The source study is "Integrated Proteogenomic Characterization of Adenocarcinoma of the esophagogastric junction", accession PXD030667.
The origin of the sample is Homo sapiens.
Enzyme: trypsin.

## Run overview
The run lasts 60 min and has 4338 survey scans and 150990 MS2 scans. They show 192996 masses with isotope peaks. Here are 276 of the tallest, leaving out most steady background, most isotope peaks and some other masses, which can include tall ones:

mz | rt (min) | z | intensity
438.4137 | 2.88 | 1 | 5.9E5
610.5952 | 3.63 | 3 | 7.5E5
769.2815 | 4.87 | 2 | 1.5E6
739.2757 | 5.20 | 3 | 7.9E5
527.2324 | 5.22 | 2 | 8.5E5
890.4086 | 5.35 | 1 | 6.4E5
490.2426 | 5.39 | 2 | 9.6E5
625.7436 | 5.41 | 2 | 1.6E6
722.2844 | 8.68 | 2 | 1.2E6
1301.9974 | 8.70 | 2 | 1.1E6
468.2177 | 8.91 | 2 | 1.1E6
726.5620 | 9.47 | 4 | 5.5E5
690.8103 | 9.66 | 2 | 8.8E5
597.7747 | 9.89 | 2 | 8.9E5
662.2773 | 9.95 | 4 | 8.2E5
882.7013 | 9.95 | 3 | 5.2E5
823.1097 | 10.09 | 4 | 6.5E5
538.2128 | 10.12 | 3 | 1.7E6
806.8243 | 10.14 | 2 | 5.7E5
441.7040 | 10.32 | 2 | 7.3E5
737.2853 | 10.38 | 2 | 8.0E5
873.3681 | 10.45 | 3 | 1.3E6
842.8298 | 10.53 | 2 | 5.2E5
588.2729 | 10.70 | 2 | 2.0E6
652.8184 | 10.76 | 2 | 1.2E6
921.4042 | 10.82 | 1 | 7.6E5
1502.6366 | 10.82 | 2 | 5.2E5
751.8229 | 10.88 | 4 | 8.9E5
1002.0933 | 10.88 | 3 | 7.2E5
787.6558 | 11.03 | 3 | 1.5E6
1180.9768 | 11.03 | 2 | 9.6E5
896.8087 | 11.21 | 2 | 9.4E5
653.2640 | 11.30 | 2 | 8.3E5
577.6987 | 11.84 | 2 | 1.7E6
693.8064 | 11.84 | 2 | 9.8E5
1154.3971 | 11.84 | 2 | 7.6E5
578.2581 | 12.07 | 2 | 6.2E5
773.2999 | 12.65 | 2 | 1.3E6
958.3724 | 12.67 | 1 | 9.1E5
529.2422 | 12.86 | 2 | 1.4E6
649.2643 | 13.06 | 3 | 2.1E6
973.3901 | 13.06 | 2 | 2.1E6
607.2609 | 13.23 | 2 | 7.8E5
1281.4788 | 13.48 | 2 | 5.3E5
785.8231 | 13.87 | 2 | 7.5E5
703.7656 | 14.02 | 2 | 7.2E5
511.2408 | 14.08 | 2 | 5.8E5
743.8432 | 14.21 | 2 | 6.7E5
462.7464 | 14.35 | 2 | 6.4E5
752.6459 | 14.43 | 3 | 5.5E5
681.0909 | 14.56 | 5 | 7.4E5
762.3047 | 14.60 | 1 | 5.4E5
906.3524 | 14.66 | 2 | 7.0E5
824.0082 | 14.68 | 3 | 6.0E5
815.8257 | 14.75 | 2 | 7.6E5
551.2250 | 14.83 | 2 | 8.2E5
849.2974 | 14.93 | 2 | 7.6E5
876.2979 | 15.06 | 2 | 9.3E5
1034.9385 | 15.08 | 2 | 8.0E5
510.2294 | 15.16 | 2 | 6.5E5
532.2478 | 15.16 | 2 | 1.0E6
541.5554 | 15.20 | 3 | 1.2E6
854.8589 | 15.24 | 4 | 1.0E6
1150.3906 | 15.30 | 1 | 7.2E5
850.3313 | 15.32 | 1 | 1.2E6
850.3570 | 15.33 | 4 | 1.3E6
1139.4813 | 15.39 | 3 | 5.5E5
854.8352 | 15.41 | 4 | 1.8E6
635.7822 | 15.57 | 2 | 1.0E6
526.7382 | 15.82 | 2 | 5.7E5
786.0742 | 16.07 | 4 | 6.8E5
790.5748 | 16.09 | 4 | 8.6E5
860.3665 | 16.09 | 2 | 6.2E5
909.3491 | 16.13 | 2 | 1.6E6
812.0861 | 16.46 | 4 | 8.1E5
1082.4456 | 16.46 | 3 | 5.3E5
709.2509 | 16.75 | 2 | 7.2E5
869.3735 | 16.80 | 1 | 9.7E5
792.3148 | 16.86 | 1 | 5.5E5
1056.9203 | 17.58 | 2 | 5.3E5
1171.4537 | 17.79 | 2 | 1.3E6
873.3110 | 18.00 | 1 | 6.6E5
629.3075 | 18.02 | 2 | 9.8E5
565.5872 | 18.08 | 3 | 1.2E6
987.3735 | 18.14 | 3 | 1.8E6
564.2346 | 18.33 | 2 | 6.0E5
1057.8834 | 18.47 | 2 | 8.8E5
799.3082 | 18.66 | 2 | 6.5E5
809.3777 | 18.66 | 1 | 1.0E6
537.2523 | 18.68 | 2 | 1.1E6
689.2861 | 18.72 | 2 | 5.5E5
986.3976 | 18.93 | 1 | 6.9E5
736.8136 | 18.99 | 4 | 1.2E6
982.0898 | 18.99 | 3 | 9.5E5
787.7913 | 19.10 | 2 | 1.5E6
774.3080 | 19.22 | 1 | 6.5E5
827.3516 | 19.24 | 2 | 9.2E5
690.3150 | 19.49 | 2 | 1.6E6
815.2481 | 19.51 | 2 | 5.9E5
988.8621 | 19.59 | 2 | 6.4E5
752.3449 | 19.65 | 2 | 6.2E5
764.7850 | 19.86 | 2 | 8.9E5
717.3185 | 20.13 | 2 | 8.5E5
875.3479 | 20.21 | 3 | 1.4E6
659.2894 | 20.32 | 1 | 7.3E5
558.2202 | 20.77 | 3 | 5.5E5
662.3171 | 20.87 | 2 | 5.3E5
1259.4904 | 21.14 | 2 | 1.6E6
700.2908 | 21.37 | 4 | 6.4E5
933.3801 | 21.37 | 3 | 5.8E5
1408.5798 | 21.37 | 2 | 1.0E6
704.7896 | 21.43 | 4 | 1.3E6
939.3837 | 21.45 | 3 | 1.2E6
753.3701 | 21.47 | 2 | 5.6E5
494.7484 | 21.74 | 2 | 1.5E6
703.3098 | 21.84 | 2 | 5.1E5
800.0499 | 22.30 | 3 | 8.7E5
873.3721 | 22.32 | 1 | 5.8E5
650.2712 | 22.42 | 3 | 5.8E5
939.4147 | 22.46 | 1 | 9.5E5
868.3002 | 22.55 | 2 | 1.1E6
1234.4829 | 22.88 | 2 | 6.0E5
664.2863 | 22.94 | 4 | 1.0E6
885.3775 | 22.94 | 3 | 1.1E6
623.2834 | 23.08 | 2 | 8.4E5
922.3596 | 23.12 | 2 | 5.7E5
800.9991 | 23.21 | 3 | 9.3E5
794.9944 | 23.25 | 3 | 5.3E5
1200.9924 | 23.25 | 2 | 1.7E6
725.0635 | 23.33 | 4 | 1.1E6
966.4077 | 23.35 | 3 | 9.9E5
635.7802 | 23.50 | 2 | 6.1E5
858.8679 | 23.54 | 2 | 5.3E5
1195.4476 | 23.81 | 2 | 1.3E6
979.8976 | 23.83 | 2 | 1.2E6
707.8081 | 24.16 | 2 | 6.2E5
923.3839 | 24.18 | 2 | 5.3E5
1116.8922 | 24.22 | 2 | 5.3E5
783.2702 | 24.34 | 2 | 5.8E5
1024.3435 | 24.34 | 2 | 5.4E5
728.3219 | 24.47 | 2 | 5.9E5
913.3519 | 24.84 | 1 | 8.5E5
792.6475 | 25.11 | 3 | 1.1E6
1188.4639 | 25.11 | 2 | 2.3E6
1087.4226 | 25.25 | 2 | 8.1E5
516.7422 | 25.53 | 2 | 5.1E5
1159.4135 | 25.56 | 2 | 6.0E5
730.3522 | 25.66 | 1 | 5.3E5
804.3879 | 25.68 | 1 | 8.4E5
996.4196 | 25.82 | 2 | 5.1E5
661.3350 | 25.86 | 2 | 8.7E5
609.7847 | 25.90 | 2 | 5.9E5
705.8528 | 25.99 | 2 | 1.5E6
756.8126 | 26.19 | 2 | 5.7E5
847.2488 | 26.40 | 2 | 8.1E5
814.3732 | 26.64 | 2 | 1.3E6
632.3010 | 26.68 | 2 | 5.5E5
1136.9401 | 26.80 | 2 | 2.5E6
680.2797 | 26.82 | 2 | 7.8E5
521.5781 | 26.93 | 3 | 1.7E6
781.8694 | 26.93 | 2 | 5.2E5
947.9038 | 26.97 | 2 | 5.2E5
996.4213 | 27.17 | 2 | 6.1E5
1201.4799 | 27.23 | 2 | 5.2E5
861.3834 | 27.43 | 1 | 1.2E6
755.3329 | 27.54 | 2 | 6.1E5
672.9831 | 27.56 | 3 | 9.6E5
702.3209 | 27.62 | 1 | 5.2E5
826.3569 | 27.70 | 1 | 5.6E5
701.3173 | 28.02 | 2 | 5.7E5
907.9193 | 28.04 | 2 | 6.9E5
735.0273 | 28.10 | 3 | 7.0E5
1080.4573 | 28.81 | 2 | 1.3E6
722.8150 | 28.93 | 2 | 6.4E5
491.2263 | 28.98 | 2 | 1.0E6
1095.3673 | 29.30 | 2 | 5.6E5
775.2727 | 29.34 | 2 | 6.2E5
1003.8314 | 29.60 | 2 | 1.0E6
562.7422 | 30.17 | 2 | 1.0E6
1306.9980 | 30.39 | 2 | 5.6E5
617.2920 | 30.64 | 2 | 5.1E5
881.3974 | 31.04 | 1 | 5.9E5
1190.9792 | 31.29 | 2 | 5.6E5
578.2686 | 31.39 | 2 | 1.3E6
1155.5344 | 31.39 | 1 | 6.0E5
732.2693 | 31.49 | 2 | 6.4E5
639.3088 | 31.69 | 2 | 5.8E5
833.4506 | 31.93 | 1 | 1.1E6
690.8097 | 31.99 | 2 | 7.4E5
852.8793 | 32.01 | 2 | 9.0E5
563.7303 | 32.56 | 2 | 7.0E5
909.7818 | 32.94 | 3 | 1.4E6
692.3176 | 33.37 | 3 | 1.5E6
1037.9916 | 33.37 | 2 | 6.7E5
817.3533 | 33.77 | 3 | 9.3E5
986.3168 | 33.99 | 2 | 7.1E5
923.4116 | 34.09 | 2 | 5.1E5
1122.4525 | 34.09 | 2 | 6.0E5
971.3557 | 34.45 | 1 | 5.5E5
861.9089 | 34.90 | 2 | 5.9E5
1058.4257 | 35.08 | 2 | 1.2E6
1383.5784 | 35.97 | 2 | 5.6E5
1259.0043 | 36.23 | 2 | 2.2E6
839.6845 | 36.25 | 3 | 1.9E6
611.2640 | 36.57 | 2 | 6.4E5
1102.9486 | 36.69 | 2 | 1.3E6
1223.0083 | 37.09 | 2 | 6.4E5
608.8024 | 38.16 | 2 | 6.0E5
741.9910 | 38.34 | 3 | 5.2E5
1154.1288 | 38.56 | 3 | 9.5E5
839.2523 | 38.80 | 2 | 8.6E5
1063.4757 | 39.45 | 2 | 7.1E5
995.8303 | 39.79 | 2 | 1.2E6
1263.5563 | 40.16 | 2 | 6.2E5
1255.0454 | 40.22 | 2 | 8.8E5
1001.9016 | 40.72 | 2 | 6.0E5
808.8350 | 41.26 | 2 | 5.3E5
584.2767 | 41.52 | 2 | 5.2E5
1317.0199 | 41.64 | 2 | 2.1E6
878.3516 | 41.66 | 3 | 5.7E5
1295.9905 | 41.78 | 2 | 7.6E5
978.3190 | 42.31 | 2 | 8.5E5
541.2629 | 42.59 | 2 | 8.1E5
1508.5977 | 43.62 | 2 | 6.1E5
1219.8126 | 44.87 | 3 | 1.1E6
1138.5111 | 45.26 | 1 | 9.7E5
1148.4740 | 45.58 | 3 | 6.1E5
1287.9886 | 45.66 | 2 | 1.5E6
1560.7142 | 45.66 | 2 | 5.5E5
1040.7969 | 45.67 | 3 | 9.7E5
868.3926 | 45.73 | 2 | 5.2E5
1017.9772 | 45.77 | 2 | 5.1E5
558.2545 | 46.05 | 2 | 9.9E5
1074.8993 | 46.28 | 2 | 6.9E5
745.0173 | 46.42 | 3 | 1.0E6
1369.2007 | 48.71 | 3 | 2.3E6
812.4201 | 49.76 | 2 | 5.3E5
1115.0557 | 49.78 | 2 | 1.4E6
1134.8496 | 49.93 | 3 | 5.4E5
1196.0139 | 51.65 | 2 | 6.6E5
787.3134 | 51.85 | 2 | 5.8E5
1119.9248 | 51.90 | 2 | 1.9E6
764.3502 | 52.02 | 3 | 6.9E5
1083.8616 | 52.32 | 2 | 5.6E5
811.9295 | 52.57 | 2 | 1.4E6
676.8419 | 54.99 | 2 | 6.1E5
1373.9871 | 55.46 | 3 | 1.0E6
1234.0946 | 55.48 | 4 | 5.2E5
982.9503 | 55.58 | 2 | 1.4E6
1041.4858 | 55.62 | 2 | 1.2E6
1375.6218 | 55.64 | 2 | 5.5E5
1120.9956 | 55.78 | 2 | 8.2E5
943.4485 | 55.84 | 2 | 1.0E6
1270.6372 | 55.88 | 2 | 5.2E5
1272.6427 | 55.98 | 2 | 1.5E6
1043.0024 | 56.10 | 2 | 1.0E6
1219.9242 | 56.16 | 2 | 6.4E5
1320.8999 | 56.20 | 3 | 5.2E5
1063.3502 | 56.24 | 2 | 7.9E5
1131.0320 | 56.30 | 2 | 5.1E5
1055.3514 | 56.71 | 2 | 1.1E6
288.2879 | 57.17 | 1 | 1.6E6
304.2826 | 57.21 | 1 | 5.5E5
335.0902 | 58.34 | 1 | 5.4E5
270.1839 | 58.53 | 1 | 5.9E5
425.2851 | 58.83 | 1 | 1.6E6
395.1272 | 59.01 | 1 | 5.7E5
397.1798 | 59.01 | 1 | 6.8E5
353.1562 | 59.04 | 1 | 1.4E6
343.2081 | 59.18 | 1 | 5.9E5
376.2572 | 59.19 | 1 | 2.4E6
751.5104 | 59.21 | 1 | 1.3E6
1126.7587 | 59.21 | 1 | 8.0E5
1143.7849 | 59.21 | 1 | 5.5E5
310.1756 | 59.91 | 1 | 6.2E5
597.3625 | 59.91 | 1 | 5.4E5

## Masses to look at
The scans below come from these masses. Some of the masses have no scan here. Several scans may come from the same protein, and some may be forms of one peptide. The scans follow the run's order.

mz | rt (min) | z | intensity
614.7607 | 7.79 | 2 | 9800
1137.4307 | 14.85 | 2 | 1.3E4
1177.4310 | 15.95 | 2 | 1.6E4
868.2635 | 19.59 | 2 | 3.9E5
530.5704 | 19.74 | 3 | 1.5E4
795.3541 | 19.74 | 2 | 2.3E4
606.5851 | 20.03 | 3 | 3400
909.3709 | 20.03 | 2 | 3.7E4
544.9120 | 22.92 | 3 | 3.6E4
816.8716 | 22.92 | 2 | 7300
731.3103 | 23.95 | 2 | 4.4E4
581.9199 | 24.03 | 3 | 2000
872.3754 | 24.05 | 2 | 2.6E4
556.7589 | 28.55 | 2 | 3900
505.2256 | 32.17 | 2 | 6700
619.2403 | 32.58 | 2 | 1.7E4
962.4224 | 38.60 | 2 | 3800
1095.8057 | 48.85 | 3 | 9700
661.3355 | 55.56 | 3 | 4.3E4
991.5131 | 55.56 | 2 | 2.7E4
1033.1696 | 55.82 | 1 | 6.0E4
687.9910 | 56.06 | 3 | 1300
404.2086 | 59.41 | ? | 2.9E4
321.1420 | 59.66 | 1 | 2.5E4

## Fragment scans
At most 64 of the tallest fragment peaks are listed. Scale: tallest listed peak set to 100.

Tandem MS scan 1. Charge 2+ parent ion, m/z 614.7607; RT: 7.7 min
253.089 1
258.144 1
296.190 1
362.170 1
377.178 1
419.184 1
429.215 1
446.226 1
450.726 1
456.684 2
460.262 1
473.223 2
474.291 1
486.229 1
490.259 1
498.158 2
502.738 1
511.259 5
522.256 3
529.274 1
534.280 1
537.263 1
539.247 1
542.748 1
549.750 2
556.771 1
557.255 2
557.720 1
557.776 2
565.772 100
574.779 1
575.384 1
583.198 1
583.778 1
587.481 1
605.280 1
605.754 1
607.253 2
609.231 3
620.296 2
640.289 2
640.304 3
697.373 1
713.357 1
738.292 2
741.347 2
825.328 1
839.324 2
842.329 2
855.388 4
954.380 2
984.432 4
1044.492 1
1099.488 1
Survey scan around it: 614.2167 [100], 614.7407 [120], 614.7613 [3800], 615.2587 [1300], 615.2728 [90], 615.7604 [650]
Fragment ions: 620.296 = y5, 609.231 = b5, 738.292 = b6 +E, 839.324 = b7 +T, 258.144 = y2-18, 1044.492 = y9-17, 522.256 = y9-18^2, 511.259 = b5-98, 640.304 = b6-98, 741.347 = b7-98, 855.388 = b8-98, 984.432 = b9-98, 565.772 = parent-98^2, 605.754 = parent-18^2
Top hit: S[Phospho]RDAVETNEK [0.98]
Protein: TATA-binding protein-associated factor 172 (BTAF1, O14981)

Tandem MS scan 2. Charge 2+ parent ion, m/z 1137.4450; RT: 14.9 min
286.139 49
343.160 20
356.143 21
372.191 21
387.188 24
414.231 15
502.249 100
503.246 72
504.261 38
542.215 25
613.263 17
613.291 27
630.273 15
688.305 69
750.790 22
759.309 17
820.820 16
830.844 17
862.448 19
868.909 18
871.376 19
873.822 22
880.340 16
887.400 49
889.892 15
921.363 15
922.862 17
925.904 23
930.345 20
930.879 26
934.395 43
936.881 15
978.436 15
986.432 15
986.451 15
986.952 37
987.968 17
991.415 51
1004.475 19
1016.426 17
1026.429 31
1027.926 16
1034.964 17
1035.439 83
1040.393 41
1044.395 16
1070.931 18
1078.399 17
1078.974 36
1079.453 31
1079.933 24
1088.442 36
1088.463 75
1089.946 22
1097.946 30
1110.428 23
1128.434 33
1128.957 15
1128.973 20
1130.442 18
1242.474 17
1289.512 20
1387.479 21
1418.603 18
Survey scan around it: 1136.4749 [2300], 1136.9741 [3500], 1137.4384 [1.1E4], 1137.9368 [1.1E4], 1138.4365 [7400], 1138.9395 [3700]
Fragment ions: 502.249 = y4, 688.305 = y6 +GE, 991.415 = y9 +STD, 1387.479 = y12 +S[Phospho]ND, 930.345 = y16^2, 1044.395 = y18^2 +VE, 1079.933 = y19^2 +A, 286.139 = b3 +DAV, 630.273 = b6 +ETN, 759.309 = b7 +E, 887.400 = b8 +K, 387.188 = y3-18, 613.291 = y5-18, 1088.442 = y10-18, 1289.512 = y12-98, 830.844 = y15-98^2, 921.363 = y16-18^2, 1070.931 = y19-18^2, 1088.463 = parent-98^2, 1128.434 = parent-18^2, 1128.957 = parent-17^2, 356.143 = internal EPE
Top hit: DAVETNEKS[Phospho]NDSTDGEPEEK [0.90] / DAVETNEKSNDS[Phospho]TDGEPEEK [0.05]
The fragments leave the site open.
Protein: TATA-binding protein-associated factor 172 (BTAF1, O14981)

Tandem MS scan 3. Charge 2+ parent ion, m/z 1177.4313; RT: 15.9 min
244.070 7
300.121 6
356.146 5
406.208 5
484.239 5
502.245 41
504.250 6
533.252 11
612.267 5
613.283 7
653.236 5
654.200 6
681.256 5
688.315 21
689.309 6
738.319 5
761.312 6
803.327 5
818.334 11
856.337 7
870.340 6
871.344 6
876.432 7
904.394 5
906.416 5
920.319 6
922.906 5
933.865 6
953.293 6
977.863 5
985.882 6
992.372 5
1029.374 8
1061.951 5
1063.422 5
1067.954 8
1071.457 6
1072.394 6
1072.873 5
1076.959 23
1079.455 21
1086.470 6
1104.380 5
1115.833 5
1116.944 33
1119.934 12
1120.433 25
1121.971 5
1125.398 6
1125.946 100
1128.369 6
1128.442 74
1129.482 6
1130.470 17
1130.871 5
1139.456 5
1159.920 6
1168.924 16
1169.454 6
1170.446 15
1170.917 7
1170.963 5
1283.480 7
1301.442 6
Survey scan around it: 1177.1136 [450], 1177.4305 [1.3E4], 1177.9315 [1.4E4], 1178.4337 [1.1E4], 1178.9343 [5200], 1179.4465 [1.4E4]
Against scan 2, the neutral mass is about 79.97 Da heavier. Shared peaks include scan 2's y4 and y6. Shifted by that mass, divided by the ion's charge: that scan's y19^2 to 1119.934.
Fragment ions: 502.245 = y4, 688.315 = y6 +GE, 803.327 = y7 +D, 904.394 = y8 +T, 1119.934 = y19^2, 1283.480 = b11, 1104.380 = b19^2, 484.239 = y4-18, 613.283 = y5-18, 985.882 = y17-98^2, 612.267 = b6-18, 1128.442 = parent-98^2, 1168.924 = parent-17^2, 356.146 = internal EPE, 1120.433 = y19^2+i
Top hit: DAVETNEKS[Phospho]NDS[Phospho]TDGEPEEK [0.70] / DAVET[Phospho]NEKSNDS[Phospho]TDGEPEEK [0.10] / DAVETNEKS[Phospho]NDST[Phospho]DGEPEEK [0.05] / none of these [0.15]
The fragments leave the site open.
Protein: TATA-binding protein-associated factor 172 (BTAF1, O14981)

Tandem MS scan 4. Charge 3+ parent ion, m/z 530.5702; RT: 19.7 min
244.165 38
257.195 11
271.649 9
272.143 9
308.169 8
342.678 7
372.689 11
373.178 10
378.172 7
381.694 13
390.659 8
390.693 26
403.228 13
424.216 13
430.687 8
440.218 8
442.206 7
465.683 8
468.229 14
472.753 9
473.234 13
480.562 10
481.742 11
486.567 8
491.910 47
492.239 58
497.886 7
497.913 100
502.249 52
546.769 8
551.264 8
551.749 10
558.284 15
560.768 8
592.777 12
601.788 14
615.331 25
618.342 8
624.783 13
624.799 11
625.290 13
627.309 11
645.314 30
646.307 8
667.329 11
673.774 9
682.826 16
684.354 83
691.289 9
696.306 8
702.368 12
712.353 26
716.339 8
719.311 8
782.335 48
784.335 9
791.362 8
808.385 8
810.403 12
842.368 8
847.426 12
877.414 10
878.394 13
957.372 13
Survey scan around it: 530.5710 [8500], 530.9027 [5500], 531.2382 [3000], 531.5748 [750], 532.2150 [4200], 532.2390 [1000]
Fragment ions: 244.165 = y2 +PK, 502.249 = y4 +EE, 615.331 = y5 +L, 308.169 = y5^2, 782.335 = y6 +S[Phospho], 257.195 = b2 +KK, 558.284 = b5 +DEG, 645.314 = b6 +S, 808.385 = b7 +Y, 673.774 = b11^2, 684.354 = y6-98, 342.678 = y6-98^2, 847.426 = y7-98, 424.216 = y7-98^2, 560.768 = y10-98^2, 627.309 = b6-18, 791.362 = b7-17, 877.414 = b8-98, 957.372 = b8-18, 624.783 = b11-98^2, 497.913 = parent-98^3, 625.290 = b11-98^2+i
Top hit: KKDEGSYS[Phospho]LEEPK [0.95]
Protein: Syndecan-1 (SDC1, P18827)

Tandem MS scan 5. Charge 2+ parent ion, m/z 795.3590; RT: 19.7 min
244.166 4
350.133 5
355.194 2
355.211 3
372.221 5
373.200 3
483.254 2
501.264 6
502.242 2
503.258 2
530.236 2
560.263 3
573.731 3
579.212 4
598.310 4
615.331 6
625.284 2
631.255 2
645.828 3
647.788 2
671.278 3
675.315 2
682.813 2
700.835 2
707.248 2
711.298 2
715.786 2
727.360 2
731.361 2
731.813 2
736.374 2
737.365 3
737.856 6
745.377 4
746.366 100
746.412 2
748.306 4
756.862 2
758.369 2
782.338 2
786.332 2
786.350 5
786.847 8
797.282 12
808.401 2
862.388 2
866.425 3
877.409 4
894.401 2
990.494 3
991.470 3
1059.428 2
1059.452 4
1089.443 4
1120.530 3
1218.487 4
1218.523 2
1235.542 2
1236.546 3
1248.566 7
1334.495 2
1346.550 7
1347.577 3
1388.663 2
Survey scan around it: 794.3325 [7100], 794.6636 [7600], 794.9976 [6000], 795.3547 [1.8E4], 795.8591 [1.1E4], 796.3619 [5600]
The same neutral mass as scan 4, at another charge and at about the same time. Shared peaks include that scan's y2, y4, y5 and y6.
Fragment ions: 244.166 = y2 +PK, 373.200 = y3 +E, 502.242 = y4 +E, 615.331 = y5 +L, 782.338 = y6 +S[Phospho], 1089.443 = y9 +GSY, 1218.487 = y10 +E, 372.221 = b3 +KKD, 501.264 = b4 +E, 1346.550 = b11, 598.310 = y5-17, 991.470 = y9-98, 1235.542 = y11-98, 355.194 = b3-17, 483.254 = b4-18, 877.409 = b8-98, 990.494 = b9-98, 560.263 = b10-98^2, 1248.566 = b11-98, 746.366 = parent-98^2, 786.350 = parent-18^2, 786.847 = parent-17^2, 1236.546 = y11-98+i
Top hit: KKDEGSYS[Phospho]LEEPK [0.75] / KKDEGS[Phospho]YSLEEPK [0.20]
The fragments leave the site open.
Protein: Syndecan-1 (SDC1, P18827)

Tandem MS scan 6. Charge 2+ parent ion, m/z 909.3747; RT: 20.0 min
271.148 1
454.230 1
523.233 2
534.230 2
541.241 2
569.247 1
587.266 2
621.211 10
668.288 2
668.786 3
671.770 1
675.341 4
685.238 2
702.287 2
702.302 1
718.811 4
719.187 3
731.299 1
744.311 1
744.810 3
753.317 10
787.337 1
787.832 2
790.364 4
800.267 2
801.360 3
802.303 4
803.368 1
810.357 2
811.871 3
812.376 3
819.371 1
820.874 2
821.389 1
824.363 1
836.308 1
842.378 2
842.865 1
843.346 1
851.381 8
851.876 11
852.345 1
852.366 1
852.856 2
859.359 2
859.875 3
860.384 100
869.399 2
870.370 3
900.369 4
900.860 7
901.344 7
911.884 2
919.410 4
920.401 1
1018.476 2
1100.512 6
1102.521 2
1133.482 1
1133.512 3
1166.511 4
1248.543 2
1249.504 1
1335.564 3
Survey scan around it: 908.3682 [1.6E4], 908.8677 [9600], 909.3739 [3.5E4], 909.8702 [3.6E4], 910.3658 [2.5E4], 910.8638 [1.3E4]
Fragment ions: 675.341 = y5, 790.364 = y6 +D, 919.410 = y7 +E, 1018.476 = y8 +V, 1133.512 = y9 +D, 1248.543 = y10 +D, 1335.564 = y11 +S, 668.288 = y11^2, 718.811 = y12^2 +T, 802.303 = y13^2 +S[Phospho], 685.238 = b6, 800.267 = b7 +D, 836.308 = b14^2, 753.317 = y13-98^2, 587.266 = b6-98, 702.287 = b7-98, 801.360 = b8-98, 787.337 = b14-98^2, 860.384 = parent-98^2, 900.369 = parent-18^2, 900.860 = parent-17^2, 668.786 = y11^2+i, 787.832 = b14-98^2+i
Top hit: TLS[Phospho]TSDDVEDRENEK [0.98]
Protein: Exocyst complex component 4 (EXOC4, Q96A65)

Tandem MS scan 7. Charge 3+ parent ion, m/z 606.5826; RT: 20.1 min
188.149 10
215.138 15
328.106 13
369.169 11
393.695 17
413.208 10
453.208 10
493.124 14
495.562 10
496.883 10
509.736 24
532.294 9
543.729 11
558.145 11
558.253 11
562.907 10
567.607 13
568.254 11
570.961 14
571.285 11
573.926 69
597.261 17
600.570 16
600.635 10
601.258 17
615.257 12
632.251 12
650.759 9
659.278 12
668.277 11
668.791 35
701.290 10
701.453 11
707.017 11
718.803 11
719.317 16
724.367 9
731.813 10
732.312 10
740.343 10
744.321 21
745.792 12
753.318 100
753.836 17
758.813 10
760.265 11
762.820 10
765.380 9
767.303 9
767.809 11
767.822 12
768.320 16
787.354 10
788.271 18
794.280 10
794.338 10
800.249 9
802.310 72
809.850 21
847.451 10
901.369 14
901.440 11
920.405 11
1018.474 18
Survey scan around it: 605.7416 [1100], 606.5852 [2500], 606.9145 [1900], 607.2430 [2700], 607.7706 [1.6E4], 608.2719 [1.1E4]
The same neutral mass as scan 6, in a different charge state and at about the same time. The peaks in common include scan 6's b7, y8, y11^2, y12^2 and y13^2.
Fragment ions: 1018.474 = y8, 509.736 = y8^2, 668.277 = y11^2 +SDD, 718.803 = y12^2 +T, 802.310 = y13^2 +S[Phospho], 215.138 = b2 +TL, 800.249 = b7, 558.253 = y9-18^2, 659.278 = y11-18^2, 753.318 = y13-98^2, 809.850 = y14-98^2, 601.258 = b11-98^2, 573.926 = parent-98^3, 600.570 = parent-18^3
Top hit: TLS[Phospho]TSDDVEDRENEK [0.55] / TLSTS[Phospho]DDVEDRENEK [0.30] / TLST[Phospho]SDDVEDRENEK [0.05]
The fragments leave the site open.
Protein: Exocyst complex component 4 (EXOC4, Q96A65)

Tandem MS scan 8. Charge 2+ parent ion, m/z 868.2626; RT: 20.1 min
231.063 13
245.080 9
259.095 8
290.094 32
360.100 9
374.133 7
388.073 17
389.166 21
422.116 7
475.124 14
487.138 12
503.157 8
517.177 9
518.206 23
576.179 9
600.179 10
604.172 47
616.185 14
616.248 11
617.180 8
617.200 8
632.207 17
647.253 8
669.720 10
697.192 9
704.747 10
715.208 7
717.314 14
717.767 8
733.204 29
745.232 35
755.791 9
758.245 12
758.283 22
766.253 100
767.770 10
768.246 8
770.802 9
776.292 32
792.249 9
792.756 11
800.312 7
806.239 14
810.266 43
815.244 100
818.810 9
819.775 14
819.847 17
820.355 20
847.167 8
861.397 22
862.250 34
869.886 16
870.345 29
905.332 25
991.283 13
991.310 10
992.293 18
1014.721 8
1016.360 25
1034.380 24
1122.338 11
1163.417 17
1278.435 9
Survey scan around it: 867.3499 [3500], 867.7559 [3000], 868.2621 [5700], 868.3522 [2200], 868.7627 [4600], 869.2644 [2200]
Fragment ions: 388.073 = y3 +S[Phospho]DS, 487.138 = y4 +V, 616.185 = y5 +E, 745.232 = y6 +E, 231.063 = b2 +DD, 360.100 = b3 +E, 475.124 = b4 +D, 604.172 = b5 +E, 733.204 = b6 +E, 862.250 = b7 +E, 991.310 = b8 +E, 290.094 = y3-98, 389.166 = y4-98, 518.206 = y5-98, 647.253 = y6-98, 776.292 = y7-98, 905.332 = y8-98, 1034.380 = y9-98, 1163.417 = y10-98, 1278.435 = y11-98, 715.208 = b6-18, 576.179 = a5, 503.157 = internal EDEE, 517.177 = internal EEEE
Top hit: DDEDEEEEEEVS[Phospho]DS [0.55] / DDEDEEEEEEVSDS[Phospho] [0.45]
The fragments leave the site open.
Protein: Smad nuclear-interacting protein 1 (SNIP1, Q8TAD8)

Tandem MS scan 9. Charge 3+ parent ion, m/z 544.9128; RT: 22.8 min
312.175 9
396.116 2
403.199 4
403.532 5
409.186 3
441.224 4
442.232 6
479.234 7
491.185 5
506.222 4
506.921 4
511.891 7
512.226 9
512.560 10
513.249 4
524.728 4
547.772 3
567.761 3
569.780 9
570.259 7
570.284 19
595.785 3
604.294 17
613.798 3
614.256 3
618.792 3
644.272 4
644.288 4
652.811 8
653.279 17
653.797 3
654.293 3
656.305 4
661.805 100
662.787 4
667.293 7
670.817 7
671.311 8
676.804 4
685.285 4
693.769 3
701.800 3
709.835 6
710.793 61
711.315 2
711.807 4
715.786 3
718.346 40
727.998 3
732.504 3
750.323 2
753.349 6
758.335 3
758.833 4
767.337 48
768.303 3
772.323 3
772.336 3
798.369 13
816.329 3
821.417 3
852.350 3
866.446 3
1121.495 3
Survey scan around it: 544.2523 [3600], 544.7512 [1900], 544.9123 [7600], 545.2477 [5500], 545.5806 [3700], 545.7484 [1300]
Fragment ions: 312.175 = y2 +HR, 570.259 = y4 +EE, 685.285 = y5 +D, 798.369 = y6 +L, 569.780 = y9^2 +PSR, 653.279 = y10^2 +S[Phospho], 710.793 = y11^2 +D, 767.337 = y12^2 +L, 511.891 = y12^3, 604.294 = y10-98^2, 644.272 = y10-18^2, 661.805 = y11-98^2, 718.346 = y12-98^2, 758.335 = y12-18^2, 547.772 = b10-98^2, 396.116 = internal LDS[Phospho], 512.226 = y12^3+i, 512.560 = y12^3+2i, 758.833 = y12-18^2+i
Top hit: VLDS[Phospho]PSRLDEEHR [0.99]
Protein: Dystrobrevin beta (DTNB, O60941)

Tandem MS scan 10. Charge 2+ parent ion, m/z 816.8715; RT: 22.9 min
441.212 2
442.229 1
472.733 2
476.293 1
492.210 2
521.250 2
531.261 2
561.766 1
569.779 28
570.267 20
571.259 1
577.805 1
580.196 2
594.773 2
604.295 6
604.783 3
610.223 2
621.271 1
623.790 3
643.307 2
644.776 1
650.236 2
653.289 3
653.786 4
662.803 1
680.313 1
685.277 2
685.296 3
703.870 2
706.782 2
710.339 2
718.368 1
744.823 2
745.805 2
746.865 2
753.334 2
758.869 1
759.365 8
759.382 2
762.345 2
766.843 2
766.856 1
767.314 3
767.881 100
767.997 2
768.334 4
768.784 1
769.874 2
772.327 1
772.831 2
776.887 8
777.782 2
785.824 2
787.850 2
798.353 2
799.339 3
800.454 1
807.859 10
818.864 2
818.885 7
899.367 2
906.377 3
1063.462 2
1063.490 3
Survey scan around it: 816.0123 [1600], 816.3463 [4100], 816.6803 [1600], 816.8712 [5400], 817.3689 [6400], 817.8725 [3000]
The same neutral mass as scan 9, at another charge and at about the same time. The peaks in common include scan 9's y4, y5, y9^2 and y10^2.
Fragment ions: 570.267 = y4, 685.296 = y5 +D, 569.779 = y9^2, 653.289 = y10^2 +S[Phospho], 1063.490 = b9, 604.295 = y10-98^2, 644.776 = y10-17^2, 767.881 = parent-98^2, 653.786 = y10^2+i
Top hit: VLDS[Phospho]PSRLDEEHR [0.95]
Protein: Dystrobrevin beta (DTNB, O60941)

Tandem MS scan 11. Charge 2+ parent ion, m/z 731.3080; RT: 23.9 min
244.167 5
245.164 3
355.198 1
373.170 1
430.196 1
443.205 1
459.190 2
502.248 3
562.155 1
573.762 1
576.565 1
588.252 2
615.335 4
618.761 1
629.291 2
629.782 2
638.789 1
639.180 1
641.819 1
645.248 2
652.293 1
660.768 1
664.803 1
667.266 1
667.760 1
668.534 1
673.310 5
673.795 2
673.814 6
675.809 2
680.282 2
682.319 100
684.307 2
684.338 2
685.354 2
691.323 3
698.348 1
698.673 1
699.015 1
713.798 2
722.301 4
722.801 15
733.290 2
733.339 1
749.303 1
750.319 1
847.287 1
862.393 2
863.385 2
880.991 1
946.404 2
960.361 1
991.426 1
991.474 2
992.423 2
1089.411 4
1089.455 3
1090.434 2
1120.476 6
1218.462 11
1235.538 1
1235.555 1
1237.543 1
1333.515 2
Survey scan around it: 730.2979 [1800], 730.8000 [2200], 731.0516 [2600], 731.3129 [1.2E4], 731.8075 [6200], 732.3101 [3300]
Relative to scan 4, the neutral mass is about 128.09 Da lighter. Shared peaks include that scan's y2, y4 and y5. Moved by the same mass: scan 4's b5 to 430.196 (b4 here), b7 to 680.282 (b6 here).
Fragment ions: 244.167 = y2 +PK, 502.248 = y4 +EE, 615.335 = y5 +L, 1089.455 = y9, 1333.515 = y11 +DE, 667.266 = y11^2, 373.170 = b3 +KDE, 430.196 = b4 +G, 680.282 = b6 +SY, 847.287 = b7 +S[Phospho], 960.361 = b8 +L, 1089.411 = b9 +E, 1218.462 = b10 +E, 355.198 = y3-18, 991.474 = y9-98, 1235.538 = y11-98, 749.303 = b7-98, 862.393 = b8-98, 991.426 = b9-98, 1120.476 = b10-98, 652.293 = a6, 682.319 = parent-98^2, 722.301 = parent-18^2, 722.801 = parent-17^2
Top hit: KDEGSYS[Phospho]LEEPK [0.75] / KDEGS[Phospho]YSLEEPK [0.25]
The fragments leave the site open.
Protein: Syndecan-1 (SDC1, P18827)

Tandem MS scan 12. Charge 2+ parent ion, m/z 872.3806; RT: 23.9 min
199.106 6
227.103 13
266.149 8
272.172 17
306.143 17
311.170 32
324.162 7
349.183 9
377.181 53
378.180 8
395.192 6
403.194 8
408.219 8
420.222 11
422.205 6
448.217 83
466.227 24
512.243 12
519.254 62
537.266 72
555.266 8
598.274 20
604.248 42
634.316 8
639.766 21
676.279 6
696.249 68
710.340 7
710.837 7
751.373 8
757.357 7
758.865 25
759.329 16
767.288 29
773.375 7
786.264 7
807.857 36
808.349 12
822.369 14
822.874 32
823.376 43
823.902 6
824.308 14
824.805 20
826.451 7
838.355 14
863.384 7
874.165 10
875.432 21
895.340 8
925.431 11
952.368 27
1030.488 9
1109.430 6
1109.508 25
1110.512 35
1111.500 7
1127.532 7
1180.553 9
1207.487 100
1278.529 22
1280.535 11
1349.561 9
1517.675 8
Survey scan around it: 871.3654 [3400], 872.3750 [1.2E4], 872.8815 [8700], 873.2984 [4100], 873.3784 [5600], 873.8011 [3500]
Fragment ions: 272.172 = y2 +PR, 696.249 = y5 +PC[Carbamidomethyl]S[Phospho], 767.288 = y6 +A, 895.340 = y8 +GA, 952.368 = y9 +G, 1207.487 = y12 +PSA, 604.248 = y12^2, 1278.529 = y13 +A, 639.766 = y13^2, 1349.561 = y14 +A, 759.329 = y16^2 +PA, 807.857 = y17^2 +P, 227.103 = b2 +EP, 395.192 = b4 +PA, 466.227 = b5 +A, 537.266 = b6 +A, 634.316 = b7 +P, 598.274 = y5-98, 925.431 = y10-98, 1109.508 = y12-98, 555.266 = y12-98^2, 1180.553 = y13-98, 710.340 = y16-98^2, 758.865 = y17-98^2, 306.143 = b3-18, 377.181 = b4-18, 448.217 = b5-18, 519.254 = b6-18, 1030.488 = b13-18, 1127.532 = b14-18, 199.106 = a2, 863.384 = parent-18^2, 266.149 = internal PPA, 311.170 = internal PAAA, 710.837 = y16-98^2+i
Top hit: EPPAAAPSAGGAAPC[Carbamidomethyl]S[Phospho]PR [0.99]
Protein: Ankyrin repeat domain-containing protein SOWAHB (SOWAHB, A6NEL2)

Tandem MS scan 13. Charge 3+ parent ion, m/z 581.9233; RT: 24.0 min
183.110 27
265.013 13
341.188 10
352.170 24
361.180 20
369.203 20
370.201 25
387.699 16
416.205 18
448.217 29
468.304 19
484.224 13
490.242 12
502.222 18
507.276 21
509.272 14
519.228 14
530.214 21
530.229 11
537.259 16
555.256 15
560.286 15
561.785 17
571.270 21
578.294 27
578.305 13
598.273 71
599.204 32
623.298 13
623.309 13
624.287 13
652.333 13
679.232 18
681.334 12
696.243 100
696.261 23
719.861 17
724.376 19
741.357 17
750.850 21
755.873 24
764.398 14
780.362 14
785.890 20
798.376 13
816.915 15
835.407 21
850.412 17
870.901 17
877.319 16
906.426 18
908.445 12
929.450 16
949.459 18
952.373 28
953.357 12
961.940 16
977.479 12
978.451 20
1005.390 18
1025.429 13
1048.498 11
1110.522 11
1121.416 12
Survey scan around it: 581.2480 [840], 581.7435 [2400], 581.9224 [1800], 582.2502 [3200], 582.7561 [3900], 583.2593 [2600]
Same neutral mass as scan 12, at another charge and at about the same time. The peaks in common include that scan's b6, y5 and y9.
Fragment ions: 599.204 = y4, 696.261 = y5 +P, 952.373 = y9, 537.259 = b6, 906.426 = b11, 977.479 = b12 +A, 1048.498 = b13 +A, 341.188 = y3-98, 598.273 = y5-98, 679.232 = y5-17, 1005.390 = y10-18, 555.256 = y12-98^2, 448.217 = b5-18, 509.272 = a6
Top hit: EPPAAAPSAGGAAPC[Carbamidomethyl]S[Phospho]PR [0.90]
Protein: Ankyrin repeat domain-containing protein SOWAHB (SOWAHB, A6NEL2)

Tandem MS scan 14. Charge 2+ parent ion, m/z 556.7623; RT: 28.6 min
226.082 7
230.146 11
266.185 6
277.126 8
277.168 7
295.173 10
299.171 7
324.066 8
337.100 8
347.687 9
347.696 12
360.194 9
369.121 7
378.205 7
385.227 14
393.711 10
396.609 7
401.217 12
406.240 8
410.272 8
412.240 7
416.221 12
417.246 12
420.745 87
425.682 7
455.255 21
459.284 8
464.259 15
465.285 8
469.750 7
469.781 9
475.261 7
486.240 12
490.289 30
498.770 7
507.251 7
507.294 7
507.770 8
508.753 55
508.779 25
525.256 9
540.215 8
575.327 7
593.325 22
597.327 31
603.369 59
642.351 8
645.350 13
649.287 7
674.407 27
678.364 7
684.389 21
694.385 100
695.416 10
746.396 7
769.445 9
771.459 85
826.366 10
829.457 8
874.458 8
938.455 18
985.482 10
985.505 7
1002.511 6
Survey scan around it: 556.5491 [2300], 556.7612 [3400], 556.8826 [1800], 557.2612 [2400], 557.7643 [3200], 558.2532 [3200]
Fragment ions: 490.289 = y4, 603.369 = y5 +L, 674.407 = y6 +A, 771.459 = y7 +P, 938.455 = y8 +S[Phospho], 230.146 = y2-18, 420.745 = y8-98^2, 464.259 = y9-98^2, 507.770 = parent-98^2
Top hit: SSS[Phospho]PALIETK [0.98]
Protein: Adenylate cyclase type 3 (ADCY3, O60266)

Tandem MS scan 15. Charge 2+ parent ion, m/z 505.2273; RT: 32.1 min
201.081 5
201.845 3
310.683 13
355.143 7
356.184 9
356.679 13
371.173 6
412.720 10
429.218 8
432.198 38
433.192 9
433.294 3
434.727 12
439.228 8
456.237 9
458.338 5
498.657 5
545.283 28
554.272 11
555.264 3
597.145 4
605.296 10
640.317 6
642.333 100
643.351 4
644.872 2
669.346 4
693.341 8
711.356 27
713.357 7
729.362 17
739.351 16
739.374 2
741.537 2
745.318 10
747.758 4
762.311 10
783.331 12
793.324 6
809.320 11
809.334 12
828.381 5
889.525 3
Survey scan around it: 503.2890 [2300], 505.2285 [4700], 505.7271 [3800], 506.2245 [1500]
Fragment ions: 432.198 = y3 +C[Carbamidomethyl]PR, 545.283 = y4 +I, 642.333 = y5 +P, 809.334 = y6 +S[Phospho], 711.356 = y6-98, 356.184 = y6-98^2, 412.720 = y7-98^2, 640.317 = b6-98, 456.237 = parent-98^2, 371.173 = internal PIC[Carbamidomethyl]
Top hit: SLS[Phospho]PIC[Carbamidomethyl]PR [0.98]
Protein: Mitochondria-eating protein (SPATA18, Q8TC71)

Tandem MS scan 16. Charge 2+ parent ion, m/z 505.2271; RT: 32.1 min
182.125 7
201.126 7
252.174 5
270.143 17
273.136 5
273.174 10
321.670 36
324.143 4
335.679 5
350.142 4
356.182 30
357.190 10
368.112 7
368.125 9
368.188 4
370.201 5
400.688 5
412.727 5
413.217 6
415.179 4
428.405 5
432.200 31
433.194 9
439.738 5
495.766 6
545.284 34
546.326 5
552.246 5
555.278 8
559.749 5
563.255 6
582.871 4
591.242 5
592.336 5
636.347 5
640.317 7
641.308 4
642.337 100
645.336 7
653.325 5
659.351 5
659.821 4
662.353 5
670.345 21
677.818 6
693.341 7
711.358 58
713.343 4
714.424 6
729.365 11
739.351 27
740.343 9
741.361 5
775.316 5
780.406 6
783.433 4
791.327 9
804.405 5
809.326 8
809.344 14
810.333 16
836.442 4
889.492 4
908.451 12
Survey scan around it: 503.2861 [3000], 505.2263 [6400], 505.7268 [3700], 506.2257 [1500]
The same precursor as scan 15 and at about the same time. Shared peaks include scan 15's y3, y4, y5 and y6.
Fragment ions: 432.200 = y3 +C[Carbamidomethyl]PR, 545.284 = y4 +I, 642.337 = y5 +P, 321.670 = y5^2, 809.344 = y6 +S[Phospho], 201.126 = b2 +SL, 368.125 = b3 +S[Phospho], 415.179 = y3-17, 711.358 = y6-98, 791.327 = y6-18, 356.182 = y6-98^2, 412.727 = y7-98^2, 270.143 = b3-98, 640.317 = b6-98
Top hit: SLS[Phospho]PIC[Carbamidomethyl]PR [0.99]
Protein: Mitochondria-eating protein (SPATA18, Q8TC71)

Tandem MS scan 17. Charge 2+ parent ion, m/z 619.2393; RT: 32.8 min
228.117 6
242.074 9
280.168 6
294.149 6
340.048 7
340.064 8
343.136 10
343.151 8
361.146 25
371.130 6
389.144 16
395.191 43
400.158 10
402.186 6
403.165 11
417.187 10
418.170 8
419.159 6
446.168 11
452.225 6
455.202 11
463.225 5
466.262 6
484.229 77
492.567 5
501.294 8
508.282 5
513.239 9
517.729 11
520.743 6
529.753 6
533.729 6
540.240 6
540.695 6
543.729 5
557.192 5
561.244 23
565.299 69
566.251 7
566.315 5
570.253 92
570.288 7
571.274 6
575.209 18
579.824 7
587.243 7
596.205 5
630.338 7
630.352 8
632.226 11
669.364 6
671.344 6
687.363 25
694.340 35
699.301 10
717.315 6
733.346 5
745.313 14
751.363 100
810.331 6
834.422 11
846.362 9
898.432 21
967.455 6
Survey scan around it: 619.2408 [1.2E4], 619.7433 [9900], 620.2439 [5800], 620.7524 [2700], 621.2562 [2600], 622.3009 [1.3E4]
Fragment ions: 294.149 = y2 +M[Oxidation]K, 395.191 = y3 +T, 508.282 = y4 +L, 565.299 = y5 +G, 694.340 = y6 +E, 751.363 = y7 +G, 898.432 = y8 +F, 340.048 = b3 +DGS[Phospho], 687.363 = y7-64, 733.346 = y7-18, 967.455 = y9-98, 484.229 = y9-98^2, 242.074 = b3-98, 389.144 = b4-98, 446.168 = b5-98, 575.209 = b6-98, 632.226 = b7-98, 745.313 = b8-98, 846.362 = b9-98, 570.253 = parent-98^2, 587.243 = parent-64^2
Top hit: DGS[Phospho]FGEGLTM[Oxidation]K [0.99]
Protein: Tetratricopeptide repeat protein 7A (TTC7A, Q9ULT0)

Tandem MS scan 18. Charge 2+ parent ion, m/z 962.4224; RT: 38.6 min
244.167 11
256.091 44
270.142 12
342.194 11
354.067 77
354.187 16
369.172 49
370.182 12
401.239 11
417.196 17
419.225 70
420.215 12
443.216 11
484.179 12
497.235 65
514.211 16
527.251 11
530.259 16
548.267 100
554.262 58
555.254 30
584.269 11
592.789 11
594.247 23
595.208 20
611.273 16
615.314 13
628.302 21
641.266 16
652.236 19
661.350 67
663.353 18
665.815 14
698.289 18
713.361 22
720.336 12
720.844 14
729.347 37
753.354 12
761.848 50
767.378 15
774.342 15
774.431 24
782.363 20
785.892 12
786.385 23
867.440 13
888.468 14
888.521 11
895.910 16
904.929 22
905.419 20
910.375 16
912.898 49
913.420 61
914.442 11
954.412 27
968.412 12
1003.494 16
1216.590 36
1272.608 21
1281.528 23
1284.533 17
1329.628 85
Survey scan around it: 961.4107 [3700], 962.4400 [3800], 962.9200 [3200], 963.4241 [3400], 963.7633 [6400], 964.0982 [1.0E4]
Fragment ions: 419.225 = y5, 548.267 = y6 +E, 661.350 = y7 +I, 774.431 = y8 +L, 888.468 = y9 +N, 1003.494 = y10 +D, 1272.608 = y13 +GPD, 1329.628 = y14 +G, 729.347 = y15^2 +Q, 785.892 = y16^2 +L, 354.067 = b3 +S[Phospho]GE, 595.208 = b5 +LQ, 652.236 = b6 +G, 530.259 = y6-18, 628.302 = y13-17^2, 720.336 = y15-18^2, 720.844 = y15-17^2, 256.091 = b3-98, 369.172 = b4-98, 497.235 = b5-98, 554.262 = b6-98, 611.273 = b7-98, 913.420 = parent-98^2
Top hit: S[Phospho]GELQGGPDDNLIEGGGTK [0.99]
Protein: Exocyst complex component 4 (EXOC4, Q96A65)

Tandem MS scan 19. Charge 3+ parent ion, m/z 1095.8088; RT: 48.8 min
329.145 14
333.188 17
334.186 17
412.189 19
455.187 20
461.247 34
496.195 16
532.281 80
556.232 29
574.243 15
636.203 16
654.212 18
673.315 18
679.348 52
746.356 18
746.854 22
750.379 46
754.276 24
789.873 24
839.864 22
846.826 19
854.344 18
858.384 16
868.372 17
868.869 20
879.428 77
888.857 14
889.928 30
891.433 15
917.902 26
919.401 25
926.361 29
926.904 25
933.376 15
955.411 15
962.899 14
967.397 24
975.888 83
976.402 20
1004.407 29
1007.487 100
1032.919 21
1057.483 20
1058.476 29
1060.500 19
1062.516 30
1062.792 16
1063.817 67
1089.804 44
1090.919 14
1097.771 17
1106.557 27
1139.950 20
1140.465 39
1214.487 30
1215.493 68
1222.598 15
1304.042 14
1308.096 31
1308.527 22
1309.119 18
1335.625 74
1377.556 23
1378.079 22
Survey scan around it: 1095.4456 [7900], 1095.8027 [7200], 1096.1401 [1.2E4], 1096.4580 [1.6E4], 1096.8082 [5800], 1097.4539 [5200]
Fragment ions: 333.188 = y3 +GTR, 461.247 = y4 +Q, 532.281 = y5 +A, 679.348 = y6 +F, 750.379 = y7 +A, 879.428 = y8 +E, 1007.487 = y9 +Q, 1106.557 = y10 +V, 1335.625 = y13 +GGD, 746.356 = y15^2 +GV, 789.873 = y16^2 +S, 889.928 = y18^2 +SL, 754.276 = b14^2, 854.344 = b16^2 +SL, 926.361 = b18^2 +SG, 975.888 = b19^2 +V, 1004.407 = b20^2 +G, 1032.919 = b21^2 +G, 1139.950 = b23^2 +DV, 1304.042 = b26^2 +QEA, 1377.556 = b27^2 +F, 329.145 = b4-18, 574.243 = b7-98, 654.212 = b7-18, 888.857 = b17-18^2, 926.904 = b19-98^2, 967.397 = b19-17^2, 955.411 = b20-98^2, 1089.804 = parent-18^3, 496.195 = internal PTHC[Carbamidomethyl], 746.854 = y15^2+i
Top hit: STSAGST[Phospho]PTHC[Carbamidomethyl]PQDSLSGVGGDVQEAFAQGTR [0.35] / STS[Phospho]AGSTPTHC[Carbamidomethyl]PQDSLSGVGGDVQEAFAQGTR [0.25] / STSAGS[Phospho]TPTHC[Carbamidomethyl]PQDSLSGVGGDVQEAFAQGTR [0.15] / S[Phospho]TSAGSTPTHC[Carbamidomethyl]PQDSLSGVGGDVQEAFAQGTR [0.10] / none of these [0.15]
The fragments leave the site open.
Protein: Dystrobrevin beta (DTNB, O60941)

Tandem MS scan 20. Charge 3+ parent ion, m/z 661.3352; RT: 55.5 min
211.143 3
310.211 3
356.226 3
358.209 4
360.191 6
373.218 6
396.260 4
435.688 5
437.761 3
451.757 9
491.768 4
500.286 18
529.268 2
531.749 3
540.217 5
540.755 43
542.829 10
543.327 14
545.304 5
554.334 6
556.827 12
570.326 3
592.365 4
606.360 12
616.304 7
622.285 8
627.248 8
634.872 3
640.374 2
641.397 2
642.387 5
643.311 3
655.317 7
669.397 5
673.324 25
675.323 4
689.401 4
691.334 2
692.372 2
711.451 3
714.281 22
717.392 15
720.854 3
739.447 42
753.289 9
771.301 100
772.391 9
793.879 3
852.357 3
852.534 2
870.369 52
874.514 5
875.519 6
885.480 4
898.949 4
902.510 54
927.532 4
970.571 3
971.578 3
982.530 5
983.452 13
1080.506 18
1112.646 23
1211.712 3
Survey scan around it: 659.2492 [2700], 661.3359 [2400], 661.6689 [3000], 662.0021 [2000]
Fragment ions: 373.218 = y3 +PTR, 540.217 = y4 +S[Phospho], 627.248 = y5 +S, 714.281 = y6 +S, 771.301 = y7 +G, 870.369 = y8 +V, 435.688 = y8^2, 983.452 = y9 +L, 1080.506 = y10 +P, 540.755 = y10^2, 622.285 = y11^2 +Y, 793.879 = y14^2 +FPV, 898.949 = y16^2 +PI, 396.260 = b4, 543.327 = b5 +F, 640.374 = b6 +P, 739.447 = b7 +V, 902.510 = b8 +Y, 451.757 = b8^2, 500.286 = b9^2 +P, 1112.646 = b10 +L, 556.827 = b10^2, 1211.712 = b11 +V, 606.360 = b11^2, 634.872 = b12^2 +G, 529.268 = y5-98, 616.304 = y6-98, 673.324 = y7-98, 753.289 = y7-18, 772.391 = y8-98, 852.357 = y8-18, 531.749 = y10-18^2, 885.480 = b8-17, 982.530 = b9-17, 491.768 = b9-17^2, 711.451 = a7, 874.514 = a8, 211.143 = internal PI, 310.211 = internal PLV, 358.209 = internal PIF, 360.191 = internal PVY, 554.334 = internal PIFPV, 570.326 = internal PVYPL, 669.397 = internal PVYPLV, 717.392 = internal PIFPVY, 875.519 = a8+i
Top hit: GKPIFPVYPLVGSSS[Phospho]PTR [0.98]
Protein: Ankyrin repeat domain-containing protein SOWAHB (SOWAHB, A6NEL2)

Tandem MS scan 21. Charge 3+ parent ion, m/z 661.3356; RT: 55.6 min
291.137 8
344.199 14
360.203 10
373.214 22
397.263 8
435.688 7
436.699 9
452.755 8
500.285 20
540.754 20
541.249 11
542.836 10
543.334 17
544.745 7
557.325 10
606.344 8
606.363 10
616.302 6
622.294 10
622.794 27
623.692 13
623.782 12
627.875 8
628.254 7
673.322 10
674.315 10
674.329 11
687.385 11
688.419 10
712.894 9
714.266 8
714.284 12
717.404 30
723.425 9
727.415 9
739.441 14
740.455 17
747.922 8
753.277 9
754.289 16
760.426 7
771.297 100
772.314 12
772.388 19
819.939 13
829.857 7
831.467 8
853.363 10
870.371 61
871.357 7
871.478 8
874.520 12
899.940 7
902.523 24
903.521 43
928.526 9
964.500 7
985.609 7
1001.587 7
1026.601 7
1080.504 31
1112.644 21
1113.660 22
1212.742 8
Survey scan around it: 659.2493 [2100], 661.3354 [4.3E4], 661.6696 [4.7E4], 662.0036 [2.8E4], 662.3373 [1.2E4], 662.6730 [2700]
The same precursor as scan 20 and at about the same time. The peaks in common include that scan's y3, y6, y7, y8, y8^2, y10, y10^2 and y11^2.
Fragment ions: 373.214 = y3 +PTR, 714.284 = y6 +SSS[Phospho], 771.297 = y7 +G, 870.371 = y8 +V, 435.688 = y8^2, 1080.504 = y10 +PL, 540.754 = y10^2, 622.294 = y11^2 +Y, 543.334 = b5, 739.441 = b7 +PV, 902.523 = b8 +Y, 500.285 = b9^2 +P, 1112.644 = b10 +L, 606.363 = b11^2 +V, 616.302 = y6-98, 673.322 = y7-98, 754.289 = y7-17, 772.388 = y8-98, 712.894 = b14-18^2, 874.520 = a8, 344.199 = internal FPV
Top hit: GKPIFPVYPLVGSSS[Phospho]PTR [0.75] / GKPIFPVYPLVGSS[Phospho]SPTR [0.10] / none of these [0.15]
The fragments leave the site open.
Protein: Ankyrin repeat domain-containing protein SOWAHB (SOWAHB, A6NEL2)

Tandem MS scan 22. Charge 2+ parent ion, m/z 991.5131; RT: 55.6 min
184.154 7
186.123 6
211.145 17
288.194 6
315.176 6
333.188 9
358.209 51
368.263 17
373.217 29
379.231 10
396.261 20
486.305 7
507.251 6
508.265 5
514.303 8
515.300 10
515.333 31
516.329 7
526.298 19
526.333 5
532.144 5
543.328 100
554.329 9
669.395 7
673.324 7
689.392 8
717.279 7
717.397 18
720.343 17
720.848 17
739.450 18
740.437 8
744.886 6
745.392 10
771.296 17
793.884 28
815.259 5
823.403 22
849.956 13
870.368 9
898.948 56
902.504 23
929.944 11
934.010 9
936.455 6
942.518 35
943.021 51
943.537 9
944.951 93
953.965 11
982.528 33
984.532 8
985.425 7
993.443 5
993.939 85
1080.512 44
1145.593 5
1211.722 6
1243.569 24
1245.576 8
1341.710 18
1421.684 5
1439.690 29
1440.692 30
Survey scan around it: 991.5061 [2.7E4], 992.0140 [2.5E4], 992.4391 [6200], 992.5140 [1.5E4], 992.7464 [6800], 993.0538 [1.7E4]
Same neutral mass as scan 20, at another charge and at about the same time. Recurring here: that scan's b8, b11, y3, y7, y8, y10, y14^2 and y16^2.
Fragment ions: 373.217 = y3 +PTR, 771.296 = y7, 870.368 = y8 +V, 1080.512 = y10 +PL, 1243.569 = y11 +Y, 1439.690 = y13 +PV, 720.343 = y13^2, 793.884 = y14^2 +F, 898.948 = y16^2 +PI, 186.123 = b2 +GK, 396.261 = b4 +PI, 543.328 = b5 +F, 739.450 = b7 +PV, 902.504 = b8 +Y, 1211.722 = b11 +PLV, 673.324 = y7-98, 1145.593 = y11-98, 1341.710 = y13-98, 1421.684 = y13-18, 744.886 = y14-98^2, 849.956 = y16-98^2, 379.231 = b4-17, 526.298 = b5-17, 982.528 = b9-17, 368.263 = a4, 515.333 = a5, 942.518 = parent-98^2, 211.145 = internal PI, 358.209 = internal PIF, 486.305 = internal KPIF, 554.329 = internal PIFPV, 669.395 = internal PVYPLV, 717.397 = internal PIFPVY, 720.848 = y13^2+i, 745.392 = y14-98^2+i, 943.021 = parent-98^2+i, 1440.692 = y13+i
Top hit: GKPIFPVYPLVGSSS[Phospho]PTR [0.60] / GKPIFPVYPLVGSS[Phospho]SPTR [0.15] / GKPIFPVYPLVGS[Phospho]SSPTR [0.10]
The fragments leave the site open.
Protein: Ankyrin repeat domain-containing protein SOWAHB (SOWAHB, A6NEL2)

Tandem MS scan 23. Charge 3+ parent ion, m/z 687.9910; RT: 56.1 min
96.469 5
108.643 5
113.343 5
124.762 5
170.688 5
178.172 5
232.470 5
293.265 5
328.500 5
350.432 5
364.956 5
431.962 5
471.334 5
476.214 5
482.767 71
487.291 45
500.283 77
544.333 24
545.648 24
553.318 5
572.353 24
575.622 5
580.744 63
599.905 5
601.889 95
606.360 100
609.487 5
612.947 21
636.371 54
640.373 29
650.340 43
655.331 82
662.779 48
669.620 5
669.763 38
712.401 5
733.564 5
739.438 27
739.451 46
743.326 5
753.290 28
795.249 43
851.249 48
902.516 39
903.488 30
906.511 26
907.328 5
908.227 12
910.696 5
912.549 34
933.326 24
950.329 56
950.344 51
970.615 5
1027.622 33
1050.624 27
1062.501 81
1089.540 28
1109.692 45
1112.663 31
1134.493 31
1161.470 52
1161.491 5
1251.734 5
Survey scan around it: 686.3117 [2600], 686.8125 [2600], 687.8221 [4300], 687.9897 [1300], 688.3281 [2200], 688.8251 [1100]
Fragment ions: 950.344 = y8, 580.744 = y10^2 +PL, 640.373 = b6, 739.451 = b7 +V, 902.516 = b8 +Y, 500.283 = b9^2 +P, 1112.663 = b10 +L, 606.360 = b11^2 +V, 753.290 = y7-98, 933.326 = y8-17, 1062.501 = y10-98, 1251.734 = b12-17, 655.331 = parent-98^3
Top hit: GKPIFPVYPLVGS[Phospho]SS[Phospho]PTR [0.40] / GKPIFPVYPLVGSS[Phospho]S[Phospho]PTR [0.15] / GKPIFPVYPLVGSSS[Phospho]PT[Phospho]R [0.10] / GKPIFPVYPLVGS[Phospho]S[Phospho]SPTR [0.10] / none of these [0.25]
The fragments leave the site open.
Protein: Ankyrin repeat domain-containing protein SOWAHB (SOWAHB, A6NEL2), if the peptide is right

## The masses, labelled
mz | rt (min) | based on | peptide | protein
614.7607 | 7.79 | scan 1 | S[Phospho]RDAVETNEK | BTAF1
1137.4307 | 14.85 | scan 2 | DAVETNEKS[Phospho]NDSTDGEPEEK (site uncertain) | BTAF1
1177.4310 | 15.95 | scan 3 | DAVETNEKS[Phospho]NDS[Phospho]TDGEPEEK (site uncertain) | BTAF1
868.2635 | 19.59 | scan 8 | DDEDEEEEEEVS[Phospho]DS (site uncertain) | SNIP1
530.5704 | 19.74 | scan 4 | KKDEGSYS[Phospho]LEEPK | SDC1
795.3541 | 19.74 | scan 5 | KKDEGSYS[Phospho]LEEPK (site uncertain) | SDC1
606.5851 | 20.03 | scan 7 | TLS[Phospho]TSDDVEDRENEK (site uncertain) | EXOC4
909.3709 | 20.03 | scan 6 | TLS[Phospho]TSDDVEDRENEK | EXOC4
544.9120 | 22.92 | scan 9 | VLDS[Phospho]PSRLDEEHR | DTNB
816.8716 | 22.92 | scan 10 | VLDS[Phospho]PSRLDEEHR | DTNB
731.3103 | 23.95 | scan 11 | KDEGSYS[Phospho]LEEPK (site uncertain) | SDC1
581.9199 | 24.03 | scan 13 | EPPAAAPSAGGAAPC[Carbamidomethyl]S[Phospho]PR | SOWAHB
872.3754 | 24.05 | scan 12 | EPPAAAPSAGGAAPC[Carbamidomethyl]S[Phospho]PR | SOWAHB
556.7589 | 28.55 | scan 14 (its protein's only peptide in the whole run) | SSS[Phospho]PALIETK | ADCY3 (rests on one peptide)
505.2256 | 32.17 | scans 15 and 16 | SLS[Phospho]PIC[Carbamidomethyl]PR | SPATA18
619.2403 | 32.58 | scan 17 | DGS[Phospho]FGEGLTM[Oxidation]K | TTC7A
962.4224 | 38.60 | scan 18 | S[Phospho]GELQGGPDDNLIEGGGTK | EXOC4
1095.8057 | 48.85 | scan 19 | STSAGST[Phospho]PTHC[Carbamidomethyl]PQDSLSGVGGDVQEAFAQGTR (site uncertain) | DTNB
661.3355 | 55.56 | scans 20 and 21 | GKPIFPVYPLVGSSS[Phospho]PTR | SOWAHB
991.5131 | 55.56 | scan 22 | GKPIFPVYPLVGSSS[Phospho]PTR (site uncertain) | SOWAHB
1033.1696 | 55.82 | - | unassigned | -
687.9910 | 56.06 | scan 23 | GKPIFPVYPLVGS[Phospho]SS[Phospho]PTR (only a guess) | SOWAHB, if the peptide is right
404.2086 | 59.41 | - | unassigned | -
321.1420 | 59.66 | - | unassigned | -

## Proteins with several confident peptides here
- Scans 1, 2 and 3: 2 peptides of TATA-binding protein-associated factor 172 (BTAF1, O14981). These scans cover residues 224-245 of its 1849 residues.
- Scans 4, 5 and 11: 2 peptides of Syndecan-1 (SDC1, P18827). These scans cover residues 280-292 of its 310 residues.
- Scans 6, 7 and 18: 2 peptides of Exocyst complex component 4 (EXOC4, Q96A65). These scans cover residues 30-44 and 468-486 of its 974 residues.
- Scans 9, 10 and 19: 2 peptides of Dystrobrevin beta (DTNB, O60941). These scans cover residues 391-403 and 550-581 of its 627 residues.
- Scans 12, 13, 20, 21 and 22: 2 peptides of Ankyrin repeat domain-containing protein SOWAHB (SOWAHB, A6NEL2). These scans cover residues 91-108 and 728-745 of its 793 residues. Scan 23 may belong here too.